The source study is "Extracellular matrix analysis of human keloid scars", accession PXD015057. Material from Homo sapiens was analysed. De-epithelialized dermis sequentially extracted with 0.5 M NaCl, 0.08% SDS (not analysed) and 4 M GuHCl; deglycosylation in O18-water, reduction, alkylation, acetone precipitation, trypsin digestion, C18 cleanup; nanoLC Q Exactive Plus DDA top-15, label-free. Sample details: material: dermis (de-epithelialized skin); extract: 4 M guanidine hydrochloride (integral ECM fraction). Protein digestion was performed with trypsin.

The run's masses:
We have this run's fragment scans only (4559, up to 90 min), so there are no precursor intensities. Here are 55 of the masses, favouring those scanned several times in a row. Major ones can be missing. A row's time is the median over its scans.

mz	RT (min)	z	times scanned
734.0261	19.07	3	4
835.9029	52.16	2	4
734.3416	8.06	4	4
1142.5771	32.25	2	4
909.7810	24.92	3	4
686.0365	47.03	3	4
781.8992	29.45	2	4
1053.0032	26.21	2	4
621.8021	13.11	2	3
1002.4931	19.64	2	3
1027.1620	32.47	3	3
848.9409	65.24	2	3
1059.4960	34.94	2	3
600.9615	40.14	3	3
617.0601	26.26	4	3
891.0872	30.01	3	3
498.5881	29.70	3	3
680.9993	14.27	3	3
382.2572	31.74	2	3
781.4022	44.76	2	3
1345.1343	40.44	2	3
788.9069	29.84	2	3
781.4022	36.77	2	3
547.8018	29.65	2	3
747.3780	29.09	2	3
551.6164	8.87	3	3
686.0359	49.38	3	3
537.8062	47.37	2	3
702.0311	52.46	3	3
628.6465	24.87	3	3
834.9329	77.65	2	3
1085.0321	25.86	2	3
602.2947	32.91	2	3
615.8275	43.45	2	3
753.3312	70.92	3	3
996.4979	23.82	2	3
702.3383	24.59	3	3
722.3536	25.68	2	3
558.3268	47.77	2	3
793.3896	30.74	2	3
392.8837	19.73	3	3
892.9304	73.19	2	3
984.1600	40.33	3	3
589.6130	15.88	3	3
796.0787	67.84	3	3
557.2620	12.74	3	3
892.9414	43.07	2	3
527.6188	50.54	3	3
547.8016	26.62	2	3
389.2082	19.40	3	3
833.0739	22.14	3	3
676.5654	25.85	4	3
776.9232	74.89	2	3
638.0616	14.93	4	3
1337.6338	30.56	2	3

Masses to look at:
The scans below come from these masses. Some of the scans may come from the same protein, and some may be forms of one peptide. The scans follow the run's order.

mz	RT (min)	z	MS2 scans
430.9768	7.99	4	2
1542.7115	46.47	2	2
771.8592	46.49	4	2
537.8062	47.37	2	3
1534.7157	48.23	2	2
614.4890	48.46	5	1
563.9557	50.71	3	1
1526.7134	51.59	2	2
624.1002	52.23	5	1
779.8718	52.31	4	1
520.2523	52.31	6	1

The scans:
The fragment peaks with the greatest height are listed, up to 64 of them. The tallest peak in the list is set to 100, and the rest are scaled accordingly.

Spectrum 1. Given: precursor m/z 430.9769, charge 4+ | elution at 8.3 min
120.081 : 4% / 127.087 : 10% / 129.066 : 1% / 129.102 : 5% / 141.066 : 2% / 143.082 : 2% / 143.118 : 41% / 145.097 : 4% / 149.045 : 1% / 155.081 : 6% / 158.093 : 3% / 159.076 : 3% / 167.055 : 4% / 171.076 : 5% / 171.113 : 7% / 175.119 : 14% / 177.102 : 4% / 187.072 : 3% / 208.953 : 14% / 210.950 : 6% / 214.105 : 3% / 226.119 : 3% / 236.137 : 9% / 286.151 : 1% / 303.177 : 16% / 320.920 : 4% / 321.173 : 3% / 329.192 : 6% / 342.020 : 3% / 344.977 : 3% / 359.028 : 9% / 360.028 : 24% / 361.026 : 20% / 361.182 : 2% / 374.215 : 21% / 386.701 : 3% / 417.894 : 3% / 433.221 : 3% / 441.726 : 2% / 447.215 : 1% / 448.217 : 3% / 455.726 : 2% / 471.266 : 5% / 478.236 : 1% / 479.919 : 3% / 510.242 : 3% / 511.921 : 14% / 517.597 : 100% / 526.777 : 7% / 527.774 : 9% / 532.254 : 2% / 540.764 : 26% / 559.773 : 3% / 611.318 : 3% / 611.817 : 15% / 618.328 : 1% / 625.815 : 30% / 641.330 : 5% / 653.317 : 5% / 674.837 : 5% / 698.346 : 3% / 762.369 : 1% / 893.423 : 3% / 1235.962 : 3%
Peptide call: GLP(+15.99)GERGRP(+15.99)GAP(+15.99)GPAGAR (favoured)
From: Collagen alpha-1(I) chain (COL1A1, P02452), if the peptide is right
Annotated peaks:
internal GP-CO	127.09
internal GA	129.07
internal P(+15.99)G-CO	143.08
a2	143.12
internal GP	155.08
y1-NH3	158.09
internal GE-CO	159.08
internal P(+15.99)G	171.08
b2	171.11
y1	175.12
internal GE	187.07
internal GPA	226.12
y5++	236.14
y3-NH3	286.15
y3	303.18
y7++	321.17
y4	374.22
y13+++	417.89
y10++	441.73
y5	471.27
y15+++	479.92
y16+++	517.60
b13++	625.82
y7	641.33

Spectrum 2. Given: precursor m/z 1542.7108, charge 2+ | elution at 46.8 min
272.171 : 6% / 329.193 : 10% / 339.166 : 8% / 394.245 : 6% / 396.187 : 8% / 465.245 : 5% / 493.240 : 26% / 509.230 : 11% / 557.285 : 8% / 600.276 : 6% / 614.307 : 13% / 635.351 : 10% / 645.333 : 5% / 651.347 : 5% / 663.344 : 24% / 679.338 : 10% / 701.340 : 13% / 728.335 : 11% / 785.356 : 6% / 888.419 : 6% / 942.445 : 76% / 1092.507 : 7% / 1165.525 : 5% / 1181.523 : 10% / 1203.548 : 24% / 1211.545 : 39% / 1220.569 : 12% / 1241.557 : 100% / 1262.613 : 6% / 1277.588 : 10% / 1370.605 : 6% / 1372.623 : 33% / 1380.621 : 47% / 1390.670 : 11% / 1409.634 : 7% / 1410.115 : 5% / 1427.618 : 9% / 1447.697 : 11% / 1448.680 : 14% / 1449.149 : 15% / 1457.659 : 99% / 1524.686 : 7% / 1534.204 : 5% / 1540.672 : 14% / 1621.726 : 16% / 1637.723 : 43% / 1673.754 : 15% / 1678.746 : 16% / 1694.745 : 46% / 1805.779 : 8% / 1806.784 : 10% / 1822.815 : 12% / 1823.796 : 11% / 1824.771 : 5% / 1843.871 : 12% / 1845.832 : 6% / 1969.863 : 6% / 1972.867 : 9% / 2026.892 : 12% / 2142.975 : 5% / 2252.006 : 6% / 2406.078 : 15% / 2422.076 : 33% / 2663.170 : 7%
Peptide call: GLPGPP(+15.99)GAP(+15.99)GPQGFQGPP(+15.99)GEP(+15.99)GEP(+15.99)GASGPMGPR (uncertain); alternatively GLP(+15.99)GPPGAP(+15.99)GPQGFQGPP(+15.99)GEP(+15.99)GEP(+15.99)GASGPMGPR (outside chance)
The peaks do not settle the modification site.
From: Collagen alpha-1(I) chain (COL1A1, P02452), if the peptide is right
Annotated peaks, taking the likeliest candidate:
y2	272.17
y3	329.19
internal PP(+15.99)GA	339.17
internal P(+15.99)GPQ	396.19
internal PGPP(+15.99)GA	493.24
y5	557.29
internal P(+15.99)GPQGF	600.28
y6	614.31
a8	635.35
b8-H2O	645.33
b8	663.34
y7	701.34
y10	942.45
y25++	1211.55
y13	1241.56
b14	1262.61
y14	1370.61
y29++	1380.62
b15	1390.67
y15	1427.62
b16	1447.70
y31-NH3++	1449.15
y31++	1457.66
p-NH3++	1534.20
y16	1540.67
y17	1637.72
y18	1694.75
y19-NH3	1805.78
y19-NH3 isotope	1806.78
y19	1822.82
b20	1843.87
y20	1969.86
y21	2026.89
b23	2142.98
y23	2252.01
y25	2422.08
y28	2663.17

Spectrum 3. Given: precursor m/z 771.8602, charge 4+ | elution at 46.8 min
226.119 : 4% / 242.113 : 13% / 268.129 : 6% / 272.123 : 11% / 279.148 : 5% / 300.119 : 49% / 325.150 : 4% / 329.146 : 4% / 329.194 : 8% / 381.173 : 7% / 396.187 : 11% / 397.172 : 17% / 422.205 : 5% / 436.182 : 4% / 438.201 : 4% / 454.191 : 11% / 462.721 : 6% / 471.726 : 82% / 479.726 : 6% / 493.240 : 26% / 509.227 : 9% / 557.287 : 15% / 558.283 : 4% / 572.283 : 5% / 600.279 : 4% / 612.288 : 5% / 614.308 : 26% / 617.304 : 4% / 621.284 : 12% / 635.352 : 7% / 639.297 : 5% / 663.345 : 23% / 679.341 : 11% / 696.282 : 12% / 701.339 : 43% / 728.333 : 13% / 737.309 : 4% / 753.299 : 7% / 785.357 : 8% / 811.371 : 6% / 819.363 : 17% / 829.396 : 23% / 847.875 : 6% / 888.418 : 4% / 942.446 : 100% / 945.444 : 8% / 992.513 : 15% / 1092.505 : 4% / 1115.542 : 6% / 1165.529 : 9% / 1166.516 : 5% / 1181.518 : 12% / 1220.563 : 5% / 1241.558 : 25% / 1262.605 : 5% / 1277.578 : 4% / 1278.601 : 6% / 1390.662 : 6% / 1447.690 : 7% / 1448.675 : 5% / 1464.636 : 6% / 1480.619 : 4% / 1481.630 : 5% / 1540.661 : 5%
Peptide call: GLP(+15.99)GPPGAP(+15.99)GPQGFQGPP(+15.99)GEP(+15.99)GEP(+15.99)GASGPMGPR (outside chance); alternatively GLPGPP(+15.99)GAP(+15.99)GPQGFQGPP(+15.99)GEP(+15.99)GEP(+15.99)GASGPMGPR (outside chance); alternatively GLP(+15.99)GPP(+15.99)GAPGPQGFQGPP(+15.99)GEP(+15.99)GEP(+15.99)GASGPMGPR (outside chance)
The peaks do not settle the modification site.
From: Collagen alpha-1(I) chain (COL1A1, P02452), if the peptide is right
Annotated peaks, taking the likeliest candidate:
internal PQ	226.12
internal GAP(+15.99)	242.11
internal P(+15.99)GP	268.13
y5++	279.15
internal P(+15.99)GE	300.12
internal GPP(+15.99)G	325.15
internal P(+15.99)GAS	329.15
y3	329.19
internal P(+15.99)GPQ	396.19
internal PP(+15.99)GE	397.17
internal P(+15.99)GPPG	422.21
y10-H2O++	462.72
y10++	471.73
internal P(+15.99)GPPGA	493.24
y5	557.29
internal P(+15.99)GPQGF	600.28
y6	614.31
y13++	621.28
a8	635.35
b8	663.35
y7	701.34
y17++	819.36
y9	829.40
y18++	847.88
y10	942.45
b13	1115.54
y13	1241.56
b14	1262.61
b15	1390.66
b16	1447.69
y16	1540.66

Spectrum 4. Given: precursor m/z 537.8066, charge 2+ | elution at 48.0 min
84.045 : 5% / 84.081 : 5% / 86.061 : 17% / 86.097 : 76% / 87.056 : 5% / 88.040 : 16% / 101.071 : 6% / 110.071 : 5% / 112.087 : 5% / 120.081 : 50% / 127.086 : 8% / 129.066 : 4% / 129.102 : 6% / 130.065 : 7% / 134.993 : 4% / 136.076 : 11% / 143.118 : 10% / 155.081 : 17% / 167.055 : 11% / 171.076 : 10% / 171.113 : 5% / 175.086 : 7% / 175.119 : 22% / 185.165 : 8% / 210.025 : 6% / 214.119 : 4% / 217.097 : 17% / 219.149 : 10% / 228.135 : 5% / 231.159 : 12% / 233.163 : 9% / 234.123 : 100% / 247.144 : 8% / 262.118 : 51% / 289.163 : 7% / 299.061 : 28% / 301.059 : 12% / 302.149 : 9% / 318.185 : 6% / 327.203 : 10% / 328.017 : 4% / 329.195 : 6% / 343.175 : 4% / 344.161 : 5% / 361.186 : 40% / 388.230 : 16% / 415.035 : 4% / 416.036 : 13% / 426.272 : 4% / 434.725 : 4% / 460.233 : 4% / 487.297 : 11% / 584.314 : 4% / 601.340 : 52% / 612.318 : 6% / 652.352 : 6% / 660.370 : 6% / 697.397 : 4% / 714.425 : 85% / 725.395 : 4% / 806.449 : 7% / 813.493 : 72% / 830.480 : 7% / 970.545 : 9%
Peptide call: NFVINVVNR (secure)
From: Collagen alpha-2(VI) chain (COL6A2, P12110)
Annotated peaks:
imm L/I	86.10
a1	87.06
imm R-NH3	112.09
imm F	120.08
y1	175.12
internal NV	214.12
internal FV-CO	219.15
internal IN	228.14
a2	234.12
internal FV	247.14
b2	262.12
y2	289.16
internal VIN	327.20
b3-H2O	343.18
b3-NH3	344.16
b3	361.19
y3	388.23
internal VINV	426.27
y4	487.30
y5-NH3	584.31
y5	601.34
y6-NH3	697.40
y6	714.43
y7	813.49

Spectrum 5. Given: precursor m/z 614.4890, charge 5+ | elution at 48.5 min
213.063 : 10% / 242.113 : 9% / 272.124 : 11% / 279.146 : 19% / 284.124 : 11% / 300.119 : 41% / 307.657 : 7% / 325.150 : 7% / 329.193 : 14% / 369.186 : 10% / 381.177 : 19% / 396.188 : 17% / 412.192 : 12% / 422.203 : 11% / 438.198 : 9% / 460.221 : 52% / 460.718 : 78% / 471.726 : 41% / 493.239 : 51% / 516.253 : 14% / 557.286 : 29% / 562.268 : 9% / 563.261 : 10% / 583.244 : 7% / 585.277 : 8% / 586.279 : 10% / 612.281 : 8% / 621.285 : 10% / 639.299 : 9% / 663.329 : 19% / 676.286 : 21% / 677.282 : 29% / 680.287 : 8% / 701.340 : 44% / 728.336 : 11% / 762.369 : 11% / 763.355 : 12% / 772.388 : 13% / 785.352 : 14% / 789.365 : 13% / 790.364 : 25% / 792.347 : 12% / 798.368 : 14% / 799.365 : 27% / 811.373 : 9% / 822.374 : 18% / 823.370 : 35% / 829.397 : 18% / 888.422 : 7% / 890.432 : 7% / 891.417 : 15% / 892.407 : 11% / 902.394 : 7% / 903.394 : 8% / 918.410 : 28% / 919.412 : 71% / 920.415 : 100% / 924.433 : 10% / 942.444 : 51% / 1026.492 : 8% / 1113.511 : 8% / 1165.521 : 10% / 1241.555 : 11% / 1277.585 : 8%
Peptide call: GLP(+15.99)GPP(+15.99)GAPGPQGFQGPPGEP(+15.99)GEP(+15.99)GASGPMGPR (outside chance); alternatively GLP(+15.99)GPPGAP(+15.99)GPQGFQGPPGEP(+15.99)GEP(+15.99)GASGPMGPR (outside chance); alternatively GLP(+15.99)GPPGAPGPQGFQGPP(+15.99)GEP(+15.99)GEP(+15.99)GASGPMGPR (outside chance)
The peaks do not settle the modification site.
From: Collagen alpha-1(I) chain (COL1A1, P02452), if the peptide is right
Annotated peaks, taking the likeliest candidate:
internal P(+15.99)GA	242.11
y5++	279.15
internal PGE	284.12
internal GEP(+15.99)	300.12
y6++	307.66
internal GPP(+15.99)G	325.15
y3	329.19
internal P(+15.99)GPP(+15.99)	381.18
internal P(+15.99)GAPG	396.19
internal P(+15.99)GPP(+15.99)G	438.20
y10++	471.73
internal PP(+15.99)GAPG	493.24
y5	557.29
y13-H2O++	612.28
y13++	621.29
y7	701.34
y17++	811.37
y9	829.40
y10-H2O	924.43
y10	942.44
y13	1241.56

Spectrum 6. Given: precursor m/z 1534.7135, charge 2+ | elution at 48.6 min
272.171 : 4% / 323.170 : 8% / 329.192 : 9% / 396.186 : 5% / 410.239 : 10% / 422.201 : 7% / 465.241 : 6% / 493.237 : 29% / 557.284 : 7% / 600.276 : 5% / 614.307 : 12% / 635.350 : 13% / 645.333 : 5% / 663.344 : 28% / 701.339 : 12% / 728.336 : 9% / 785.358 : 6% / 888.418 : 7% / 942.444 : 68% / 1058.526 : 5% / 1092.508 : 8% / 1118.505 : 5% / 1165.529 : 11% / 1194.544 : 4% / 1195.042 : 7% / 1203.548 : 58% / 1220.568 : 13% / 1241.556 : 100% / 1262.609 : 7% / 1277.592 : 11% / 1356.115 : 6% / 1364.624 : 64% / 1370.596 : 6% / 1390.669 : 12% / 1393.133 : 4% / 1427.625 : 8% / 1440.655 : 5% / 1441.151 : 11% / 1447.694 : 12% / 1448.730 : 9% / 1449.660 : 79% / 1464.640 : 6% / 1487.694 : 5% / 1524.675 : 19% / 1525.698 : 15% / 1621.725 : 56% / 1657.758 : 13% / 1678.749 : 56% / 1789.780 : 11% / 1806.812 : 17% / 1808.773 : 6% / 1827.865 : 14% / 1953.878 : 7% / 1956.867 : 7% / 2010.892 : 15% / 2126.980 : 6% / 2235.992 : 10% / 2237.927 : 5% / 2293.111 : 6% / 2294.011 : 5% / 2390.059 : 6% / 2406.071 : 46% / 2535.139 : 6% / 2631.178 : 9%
Peptide call: GLP(+15.99)GPPGAP(+15.99)GPQGFQGPPGEP(+15.99)GEP(+15.99)GASGPMGPR (favoured)
From: Collagen alpha-1(I) chain (COL1A1, P02452), if the peptide is right
Annotated peaks:
y2	272.17
b4-H2O	323.17
y3	329.19
internal P(+15.99)GPQ	396.19
internal P(+15.99)GPPG	422.20
internal P(+15.99)GPPGA	493.24
y5	557.28
internal P(+15.99)GPQGF	600.28
y6	614.31
a8	635.35
b8-H2O	645.33
b8	663.34
y7	701.34
y10	942.44
b12	1058.53
y23++	1118.51
y25-H2O++	1194.54
y25-H2O++ isotope	1195.04
y25++	1203.55
y13	1241.56
b14	1262.61
y29-NH3++	1356.12
y29++	1364.62
y14	1370.60
b15	1390.67
y30++	1393.13
y15	1427.63
y31-H2O++	1440.66
y31-NH3++	1441.15
b16	1447.69
y31++	1449.66
y16	1524.68
p-H2O++	1525.70
y17	1621.73
y18	1678.75
y19-NH3	1789.78
y19	1806.81
b20	1827.87
y20	1953.88
y21	2010.89
b23	2126.98
y23	2235.99
y25	2406.07
y28	2631.18

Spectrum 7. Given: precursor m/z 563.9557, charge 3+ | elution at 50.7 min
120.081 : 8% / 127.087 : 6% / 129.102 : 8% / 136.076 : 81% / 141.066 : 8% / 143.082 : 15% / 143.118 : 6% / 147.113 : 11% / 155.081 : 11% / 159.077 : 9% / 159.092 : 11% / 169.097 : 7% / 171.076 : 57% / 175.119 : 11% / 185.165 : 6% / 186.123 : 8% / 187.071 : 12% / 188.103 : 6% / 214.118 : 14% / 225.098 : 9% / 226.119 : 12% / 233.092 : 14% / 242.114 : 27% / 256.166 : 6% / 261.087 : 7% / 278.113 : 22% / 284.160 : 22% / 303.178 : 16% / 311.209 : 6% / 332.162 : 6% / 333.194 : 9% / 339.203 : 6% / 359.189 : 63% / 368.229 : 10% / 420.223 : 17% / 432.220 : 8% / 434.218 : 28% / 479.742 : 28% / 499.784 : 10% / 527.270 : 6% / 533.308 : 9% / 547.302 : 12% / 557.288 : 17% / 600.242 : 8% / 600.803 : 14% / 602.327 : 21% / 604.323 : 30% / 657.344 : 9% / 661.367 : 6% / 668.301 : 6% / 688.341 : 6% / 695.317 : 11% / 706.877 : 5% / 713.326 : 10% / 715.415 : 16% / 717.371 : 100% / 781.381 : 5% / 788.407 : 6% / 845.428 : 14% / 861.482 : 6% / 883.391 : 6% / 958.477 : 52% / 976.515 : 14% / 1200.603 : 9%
Peptide call: YNVISHDSIQISWK (secure)
From: Collagen alpha-1(XIV) chain (COL14A1, Q05707)
Annotated peaks:
y1-H2O	129.10
imm Y	136.08
y1	147.11
imm W	159.09
b2-NH3	261.09
b2	278.11
y2	333.19
y3	420.22
y4	533.31
y9++	557.29
y10++	600.80
y11++	657.34
y5	661.37
y12++	706.88
p++	845.43
y7	861.48
y8	976.52
y10	1200.60

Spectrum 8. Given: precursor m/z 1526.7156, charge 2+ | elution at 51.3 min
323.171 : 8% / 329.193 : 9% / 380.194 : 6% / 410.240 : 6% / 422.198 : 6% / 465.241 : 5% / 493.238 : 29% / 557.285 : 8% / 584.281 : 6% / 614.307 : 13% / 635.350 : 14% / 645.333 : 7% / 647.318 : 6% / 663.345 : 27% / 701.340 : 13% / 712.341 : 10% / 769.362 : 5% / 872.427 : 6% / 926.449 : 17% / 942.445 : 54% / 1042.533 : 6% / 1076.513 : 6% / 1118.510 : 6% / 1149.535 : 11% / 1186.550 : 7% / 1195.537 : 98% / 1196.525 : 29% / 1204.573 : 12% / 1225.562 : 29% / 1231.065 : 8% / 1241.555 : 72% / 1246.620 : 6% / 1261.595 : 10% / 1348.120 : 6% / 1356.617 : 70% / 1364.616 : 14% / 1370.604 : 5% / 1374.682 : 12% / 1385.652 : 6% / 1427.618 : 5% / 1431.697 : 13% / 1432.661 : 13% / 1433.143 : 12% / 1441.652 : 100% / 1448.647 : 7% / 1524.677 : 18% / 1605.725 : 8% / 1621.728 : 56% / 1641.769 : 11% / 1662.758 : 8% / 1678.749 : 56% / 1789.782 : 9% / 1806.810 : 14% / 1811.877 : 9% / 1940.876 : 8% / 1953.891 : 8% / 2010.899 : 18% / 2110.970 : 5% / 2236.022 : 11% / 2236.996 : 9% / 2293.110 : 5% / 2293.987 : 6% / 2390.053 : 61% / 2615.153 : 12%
Peptide call: GLP(+15.99)GPPGAPGPQGFQGPPGEP(+15.99)GEP(+15.99)GASGPMGPR (favoured); alternatively GLPGPP(+15.99)GAPGPQGFQGPPGEP(+15.99)GEP(+15.99)GASGPMGPR (outside chance)
The peaks do not settle the modification site.
From: Collagen alpha-1(I) chain (COL1A1, P02452), if the peptide is right
Annotated peaks, taking the likeliest candidate:
b4-H2O	323.17
y3	329.19
internal PGPQ	380.19
internal P(+15.99)GPPGA	493.24
y5	557.29
internal PGPQGF	584.28
y6	614.31
a8	635.35
b8-H2O	645.33
b8	663.35
y7	701.34
y10	942.45
b12	1042.53
y23++	1118.51
y25-H2O++	1186.55
y25++	1195.54
y26++	1231.07
y13	1241.56
b14	1246.62
y29-NH3++	1348.12
y29++	1356.62
y14	1370.60
b15	1374.68
y15	1427.62
b16	1431.70
y31-H2O++	1432.66
y31-NH3++	1433.14
y31++	1441.65
y16	1524.68
y17	1621.73
y18	1678.75
y19-NH3	1789.78
y19	1806.81
b20	1811.88
y20	1953.89
y21	2010.90
b23	2110.97
y23	2236.02
y25	2390.05

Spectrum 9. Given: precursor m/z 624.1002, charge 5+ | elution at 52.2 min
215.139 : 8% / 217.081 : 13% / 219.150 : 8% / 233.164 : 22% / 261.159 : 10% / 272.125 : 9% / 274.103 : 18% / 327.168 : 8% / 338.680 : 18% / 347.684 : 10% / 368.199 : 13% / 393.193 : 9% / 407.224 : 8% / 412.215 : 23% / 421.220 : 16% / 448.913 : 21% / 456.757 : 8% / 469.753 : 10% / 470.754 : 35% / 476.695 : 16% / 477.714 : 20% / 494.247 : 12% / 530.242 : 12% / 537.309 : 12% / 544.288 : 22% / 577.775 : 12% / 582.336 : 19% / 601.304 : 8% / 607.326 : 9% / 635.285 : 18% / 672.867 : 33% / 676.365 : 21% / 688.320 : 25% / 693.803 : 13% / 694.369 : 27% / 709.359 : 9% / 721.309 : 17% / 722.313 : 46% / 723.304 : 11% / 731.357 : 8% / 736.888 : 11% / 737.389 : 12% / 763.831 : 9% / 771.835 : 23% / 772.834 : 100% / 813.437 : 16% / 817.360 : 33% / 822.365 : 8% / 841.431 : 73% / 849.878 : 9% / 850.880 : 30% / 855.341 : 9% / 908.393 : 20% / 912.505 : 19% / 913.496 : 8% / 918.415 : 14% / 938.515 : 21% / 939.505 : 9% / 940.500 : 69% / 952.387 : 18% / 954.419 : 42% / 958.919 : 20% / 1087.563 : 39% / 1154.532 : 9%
Peptide call: RHAELSFVFLTDGVTGN(+0.98)DSLHESAHSMR picked at isotope +2 (probable)
From: Collagen alpha-2(VI) chain (COL6A2, P12110)
Annotated peaks:
internal LT	215.14
internal TD	217.08
internal FL-CO	233.16
internal FL	261.16
internal DGV	272.13
internal TDG	274.10
b6-H2O++	338.68
b6++	347.68
y3	393.19
b7-H2O++	412.22
b7++	421.22
b8++	470.75
y8++	477.71
b4	494.25
b9++	544.29
y10++	577.78
b5	607.33
y11++	635.29
y6	688.32
b6	694.37
y13++	721.31
y14++	771.84
a7	813.44
y7	817.36
b7	841.43
y16++	849.88
a8	912.51
b8	940.50
y8	954.42
b9	1087.56
y10	1154.53

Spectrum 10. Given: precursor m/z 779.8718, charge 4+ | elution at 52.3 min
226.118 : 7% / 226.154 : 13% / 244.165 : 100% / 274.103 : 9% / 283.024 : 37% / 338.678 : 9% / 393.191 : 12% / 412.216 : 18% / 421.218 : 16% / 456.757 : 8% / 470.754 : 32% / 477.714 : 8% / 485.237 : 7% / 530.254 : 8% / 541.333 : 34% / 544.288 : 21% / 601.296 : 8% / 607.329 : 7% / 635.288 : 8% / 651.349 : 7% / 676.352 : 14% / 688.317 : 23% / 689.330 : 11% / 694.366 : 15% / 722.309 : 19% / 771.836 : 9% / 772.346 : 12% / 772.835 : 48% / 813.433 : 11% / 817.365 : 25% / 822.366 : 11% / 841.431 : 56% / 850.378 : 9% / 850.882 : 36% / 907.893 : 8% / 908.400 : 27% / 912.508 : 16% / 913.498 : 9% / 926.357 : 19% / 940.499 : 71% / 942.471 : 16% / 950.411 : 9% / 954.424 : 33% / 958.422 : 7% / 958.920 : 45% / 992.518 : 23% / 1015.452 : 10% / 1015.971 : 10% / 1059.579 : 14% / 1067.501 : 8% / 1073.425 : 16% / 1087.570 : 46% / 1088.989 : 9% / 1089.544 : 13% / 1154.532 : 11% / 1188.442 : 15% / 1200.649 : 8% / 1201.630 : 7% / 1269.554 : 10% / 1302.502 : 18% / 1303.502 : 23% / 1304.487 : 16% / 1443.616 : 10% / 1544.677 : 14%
Peptide call: RHAELSFVFLTDGVTGN(+0.98)DSLHESAHSMR picked at isotope +2 (probable)
From: Collagen alpha-2(VI) chain (COL6A2, P12110)
Annotated peaks:
internal TDG	274.10
b6-H2O++	338.68
y3	393.19
b7-H2O++	412.22
b7++	421.22
b8++	470.75
y8++	477.71
y4	530.25
b9++	544.29
y5	601.30
b5	607.33
y11++	635.29
b11++	651.35
b6-H2O	676.35
y6	688.32
b6	694.37
y14++	771.84
a7	813.43
y7	817.37
b7	841.43
a8	912.51
b8	940.50
y8	954.42
b19-NH3++	1015.97
a9	1059.58
y9	1067.50
b9	1087.57
y10	1154.53
b10	1200.65
y11	1269.55

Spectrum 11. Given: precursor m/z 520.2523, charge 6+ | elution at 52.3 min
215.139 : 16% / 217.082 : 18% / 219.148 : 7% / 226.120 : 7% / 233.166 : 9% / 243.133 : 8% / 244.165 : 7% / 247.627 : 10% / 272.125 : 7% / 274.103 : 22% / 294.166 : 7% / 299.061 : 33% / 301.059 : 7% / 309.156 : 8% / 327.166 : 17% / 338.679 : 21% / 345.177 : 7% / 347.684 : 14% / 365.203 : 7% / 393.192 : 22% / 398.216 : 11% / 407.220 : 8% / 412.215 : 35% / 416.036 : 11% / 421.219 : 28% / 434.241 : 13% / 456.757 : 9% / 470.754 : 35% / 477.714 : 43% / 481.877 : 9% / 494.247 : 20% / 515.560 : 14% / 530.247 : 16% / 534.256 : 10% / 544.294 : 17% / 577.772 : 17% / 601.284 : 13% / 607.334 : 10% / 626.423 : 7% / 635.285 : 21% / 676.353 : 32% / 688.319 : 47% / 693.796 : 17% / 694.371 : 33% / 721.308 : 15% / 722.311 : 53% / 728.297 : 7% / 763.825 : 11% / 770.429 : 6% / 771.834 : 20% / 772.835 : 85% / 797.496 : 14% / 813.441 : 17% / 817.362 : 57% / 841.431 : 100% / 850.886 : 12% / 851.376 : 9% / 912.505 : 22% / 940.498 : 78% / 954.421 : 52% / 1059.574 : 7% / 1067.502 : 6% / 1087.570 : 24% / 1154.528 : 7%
Peptide call: RHAELSFVFLTDGVTGN(+0.98)DSLHESAHSMR picked at isotope +2 (probable)
From: Collagen alpha-2(VI) chain (COL6A2, P12110)
Annotated peaks:
internal LT	215.14
internal TD	217.08
internal EL	243.13
b4++	247.63
internal DGV	272.13
internal TDG	274.10
b2	294.17
b6-H2O++	338.68
b6++	347.68
b3	365.20
y3	393.19
b7-H2O++	412.22
b7++	421.22
b8++	470.75
y8++	477.71
b4	494.25
y4	530.25
y9++	534.26
y10++	577.77
y5	601.28
b5	607.33
y11++	635.29
b6-H2O	676.35
y6	688.32
y13++	721.31
y14++	771.83
a7	813.44
y7	817.36
b7	841.43
a8	912.51
b8	940.50
y8	954.42
a9	1059.57
y9	1067.50
b9	1087.57
y10	1154.53

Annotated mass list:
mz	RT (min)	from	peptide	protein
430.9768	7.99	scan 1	GLP(+15.99)GERGRP(+15.99)GAP(+15.99)GPAGAR (uncertain)	COL1A1, if the peptide is right
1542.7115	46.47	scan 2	GLPGPP(+15.99)GAP(+15.99)GPQGFQGPP(+15.99)GEP(+15.99)GEP(+15.99)GASGPMGPR (uncertain)	COL1A1, if the peptide is right
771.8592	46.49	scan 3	GLP(+15.99)GPPGAP(+15.99)GPQGFQGPP(+15.99)GEP(+15.99)GEP(+15.99)GASGPMGPR (only a guess)	COL1A1, if the peptide is right
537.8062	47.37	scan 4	NFVINVVNR	COL6A2
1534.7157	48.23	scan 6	GLP(+15.99)GPPGAP(+15.99)GPQGFQGPPGEP(+15.99)GEP(+15.99)GASGPMGPR (uncertain)	COL1A1, if the peptide is right
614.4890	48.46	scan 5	GLP(+15.99)GPP(+15.99)GAPGPQGFQGPPGEP(+15.99)GEP(+15.99)GASGPMGPR (only a guess)	COL1A1, if the peptide is right
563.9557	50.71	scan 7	YNVISHDSIQISWK	COL14A1
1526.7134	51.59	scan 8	GLP(+15.99)GPPGAPGPQGFQGPPGEP(+15.99)GEP(+15.99)GASGPMGPR (uncertain)	COL1A1, if the peptide is right
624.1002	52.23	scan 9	RHAELSFVFLTDGVTGN(+0.98)DSLHESAHSMR picked at isotope +2	COL6A2
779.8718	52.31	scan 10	RHAELSFVFLTDGVTGN(+0.98)DSLHESAHSMR picked at isotope +2	COL6A2
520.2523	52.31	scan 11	RHAELSFVFLTDGVTGN(+0.98)DSLHESAHSMR picked at isotope +2	COL6A2

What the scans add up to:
- Scans 4, 9, 10 and 11: 2 peptides of Collagen alpha-2(VI) chain (COL6A2, P12110). These scans cover residues 636-644 and 938-965 of its 1019 residues.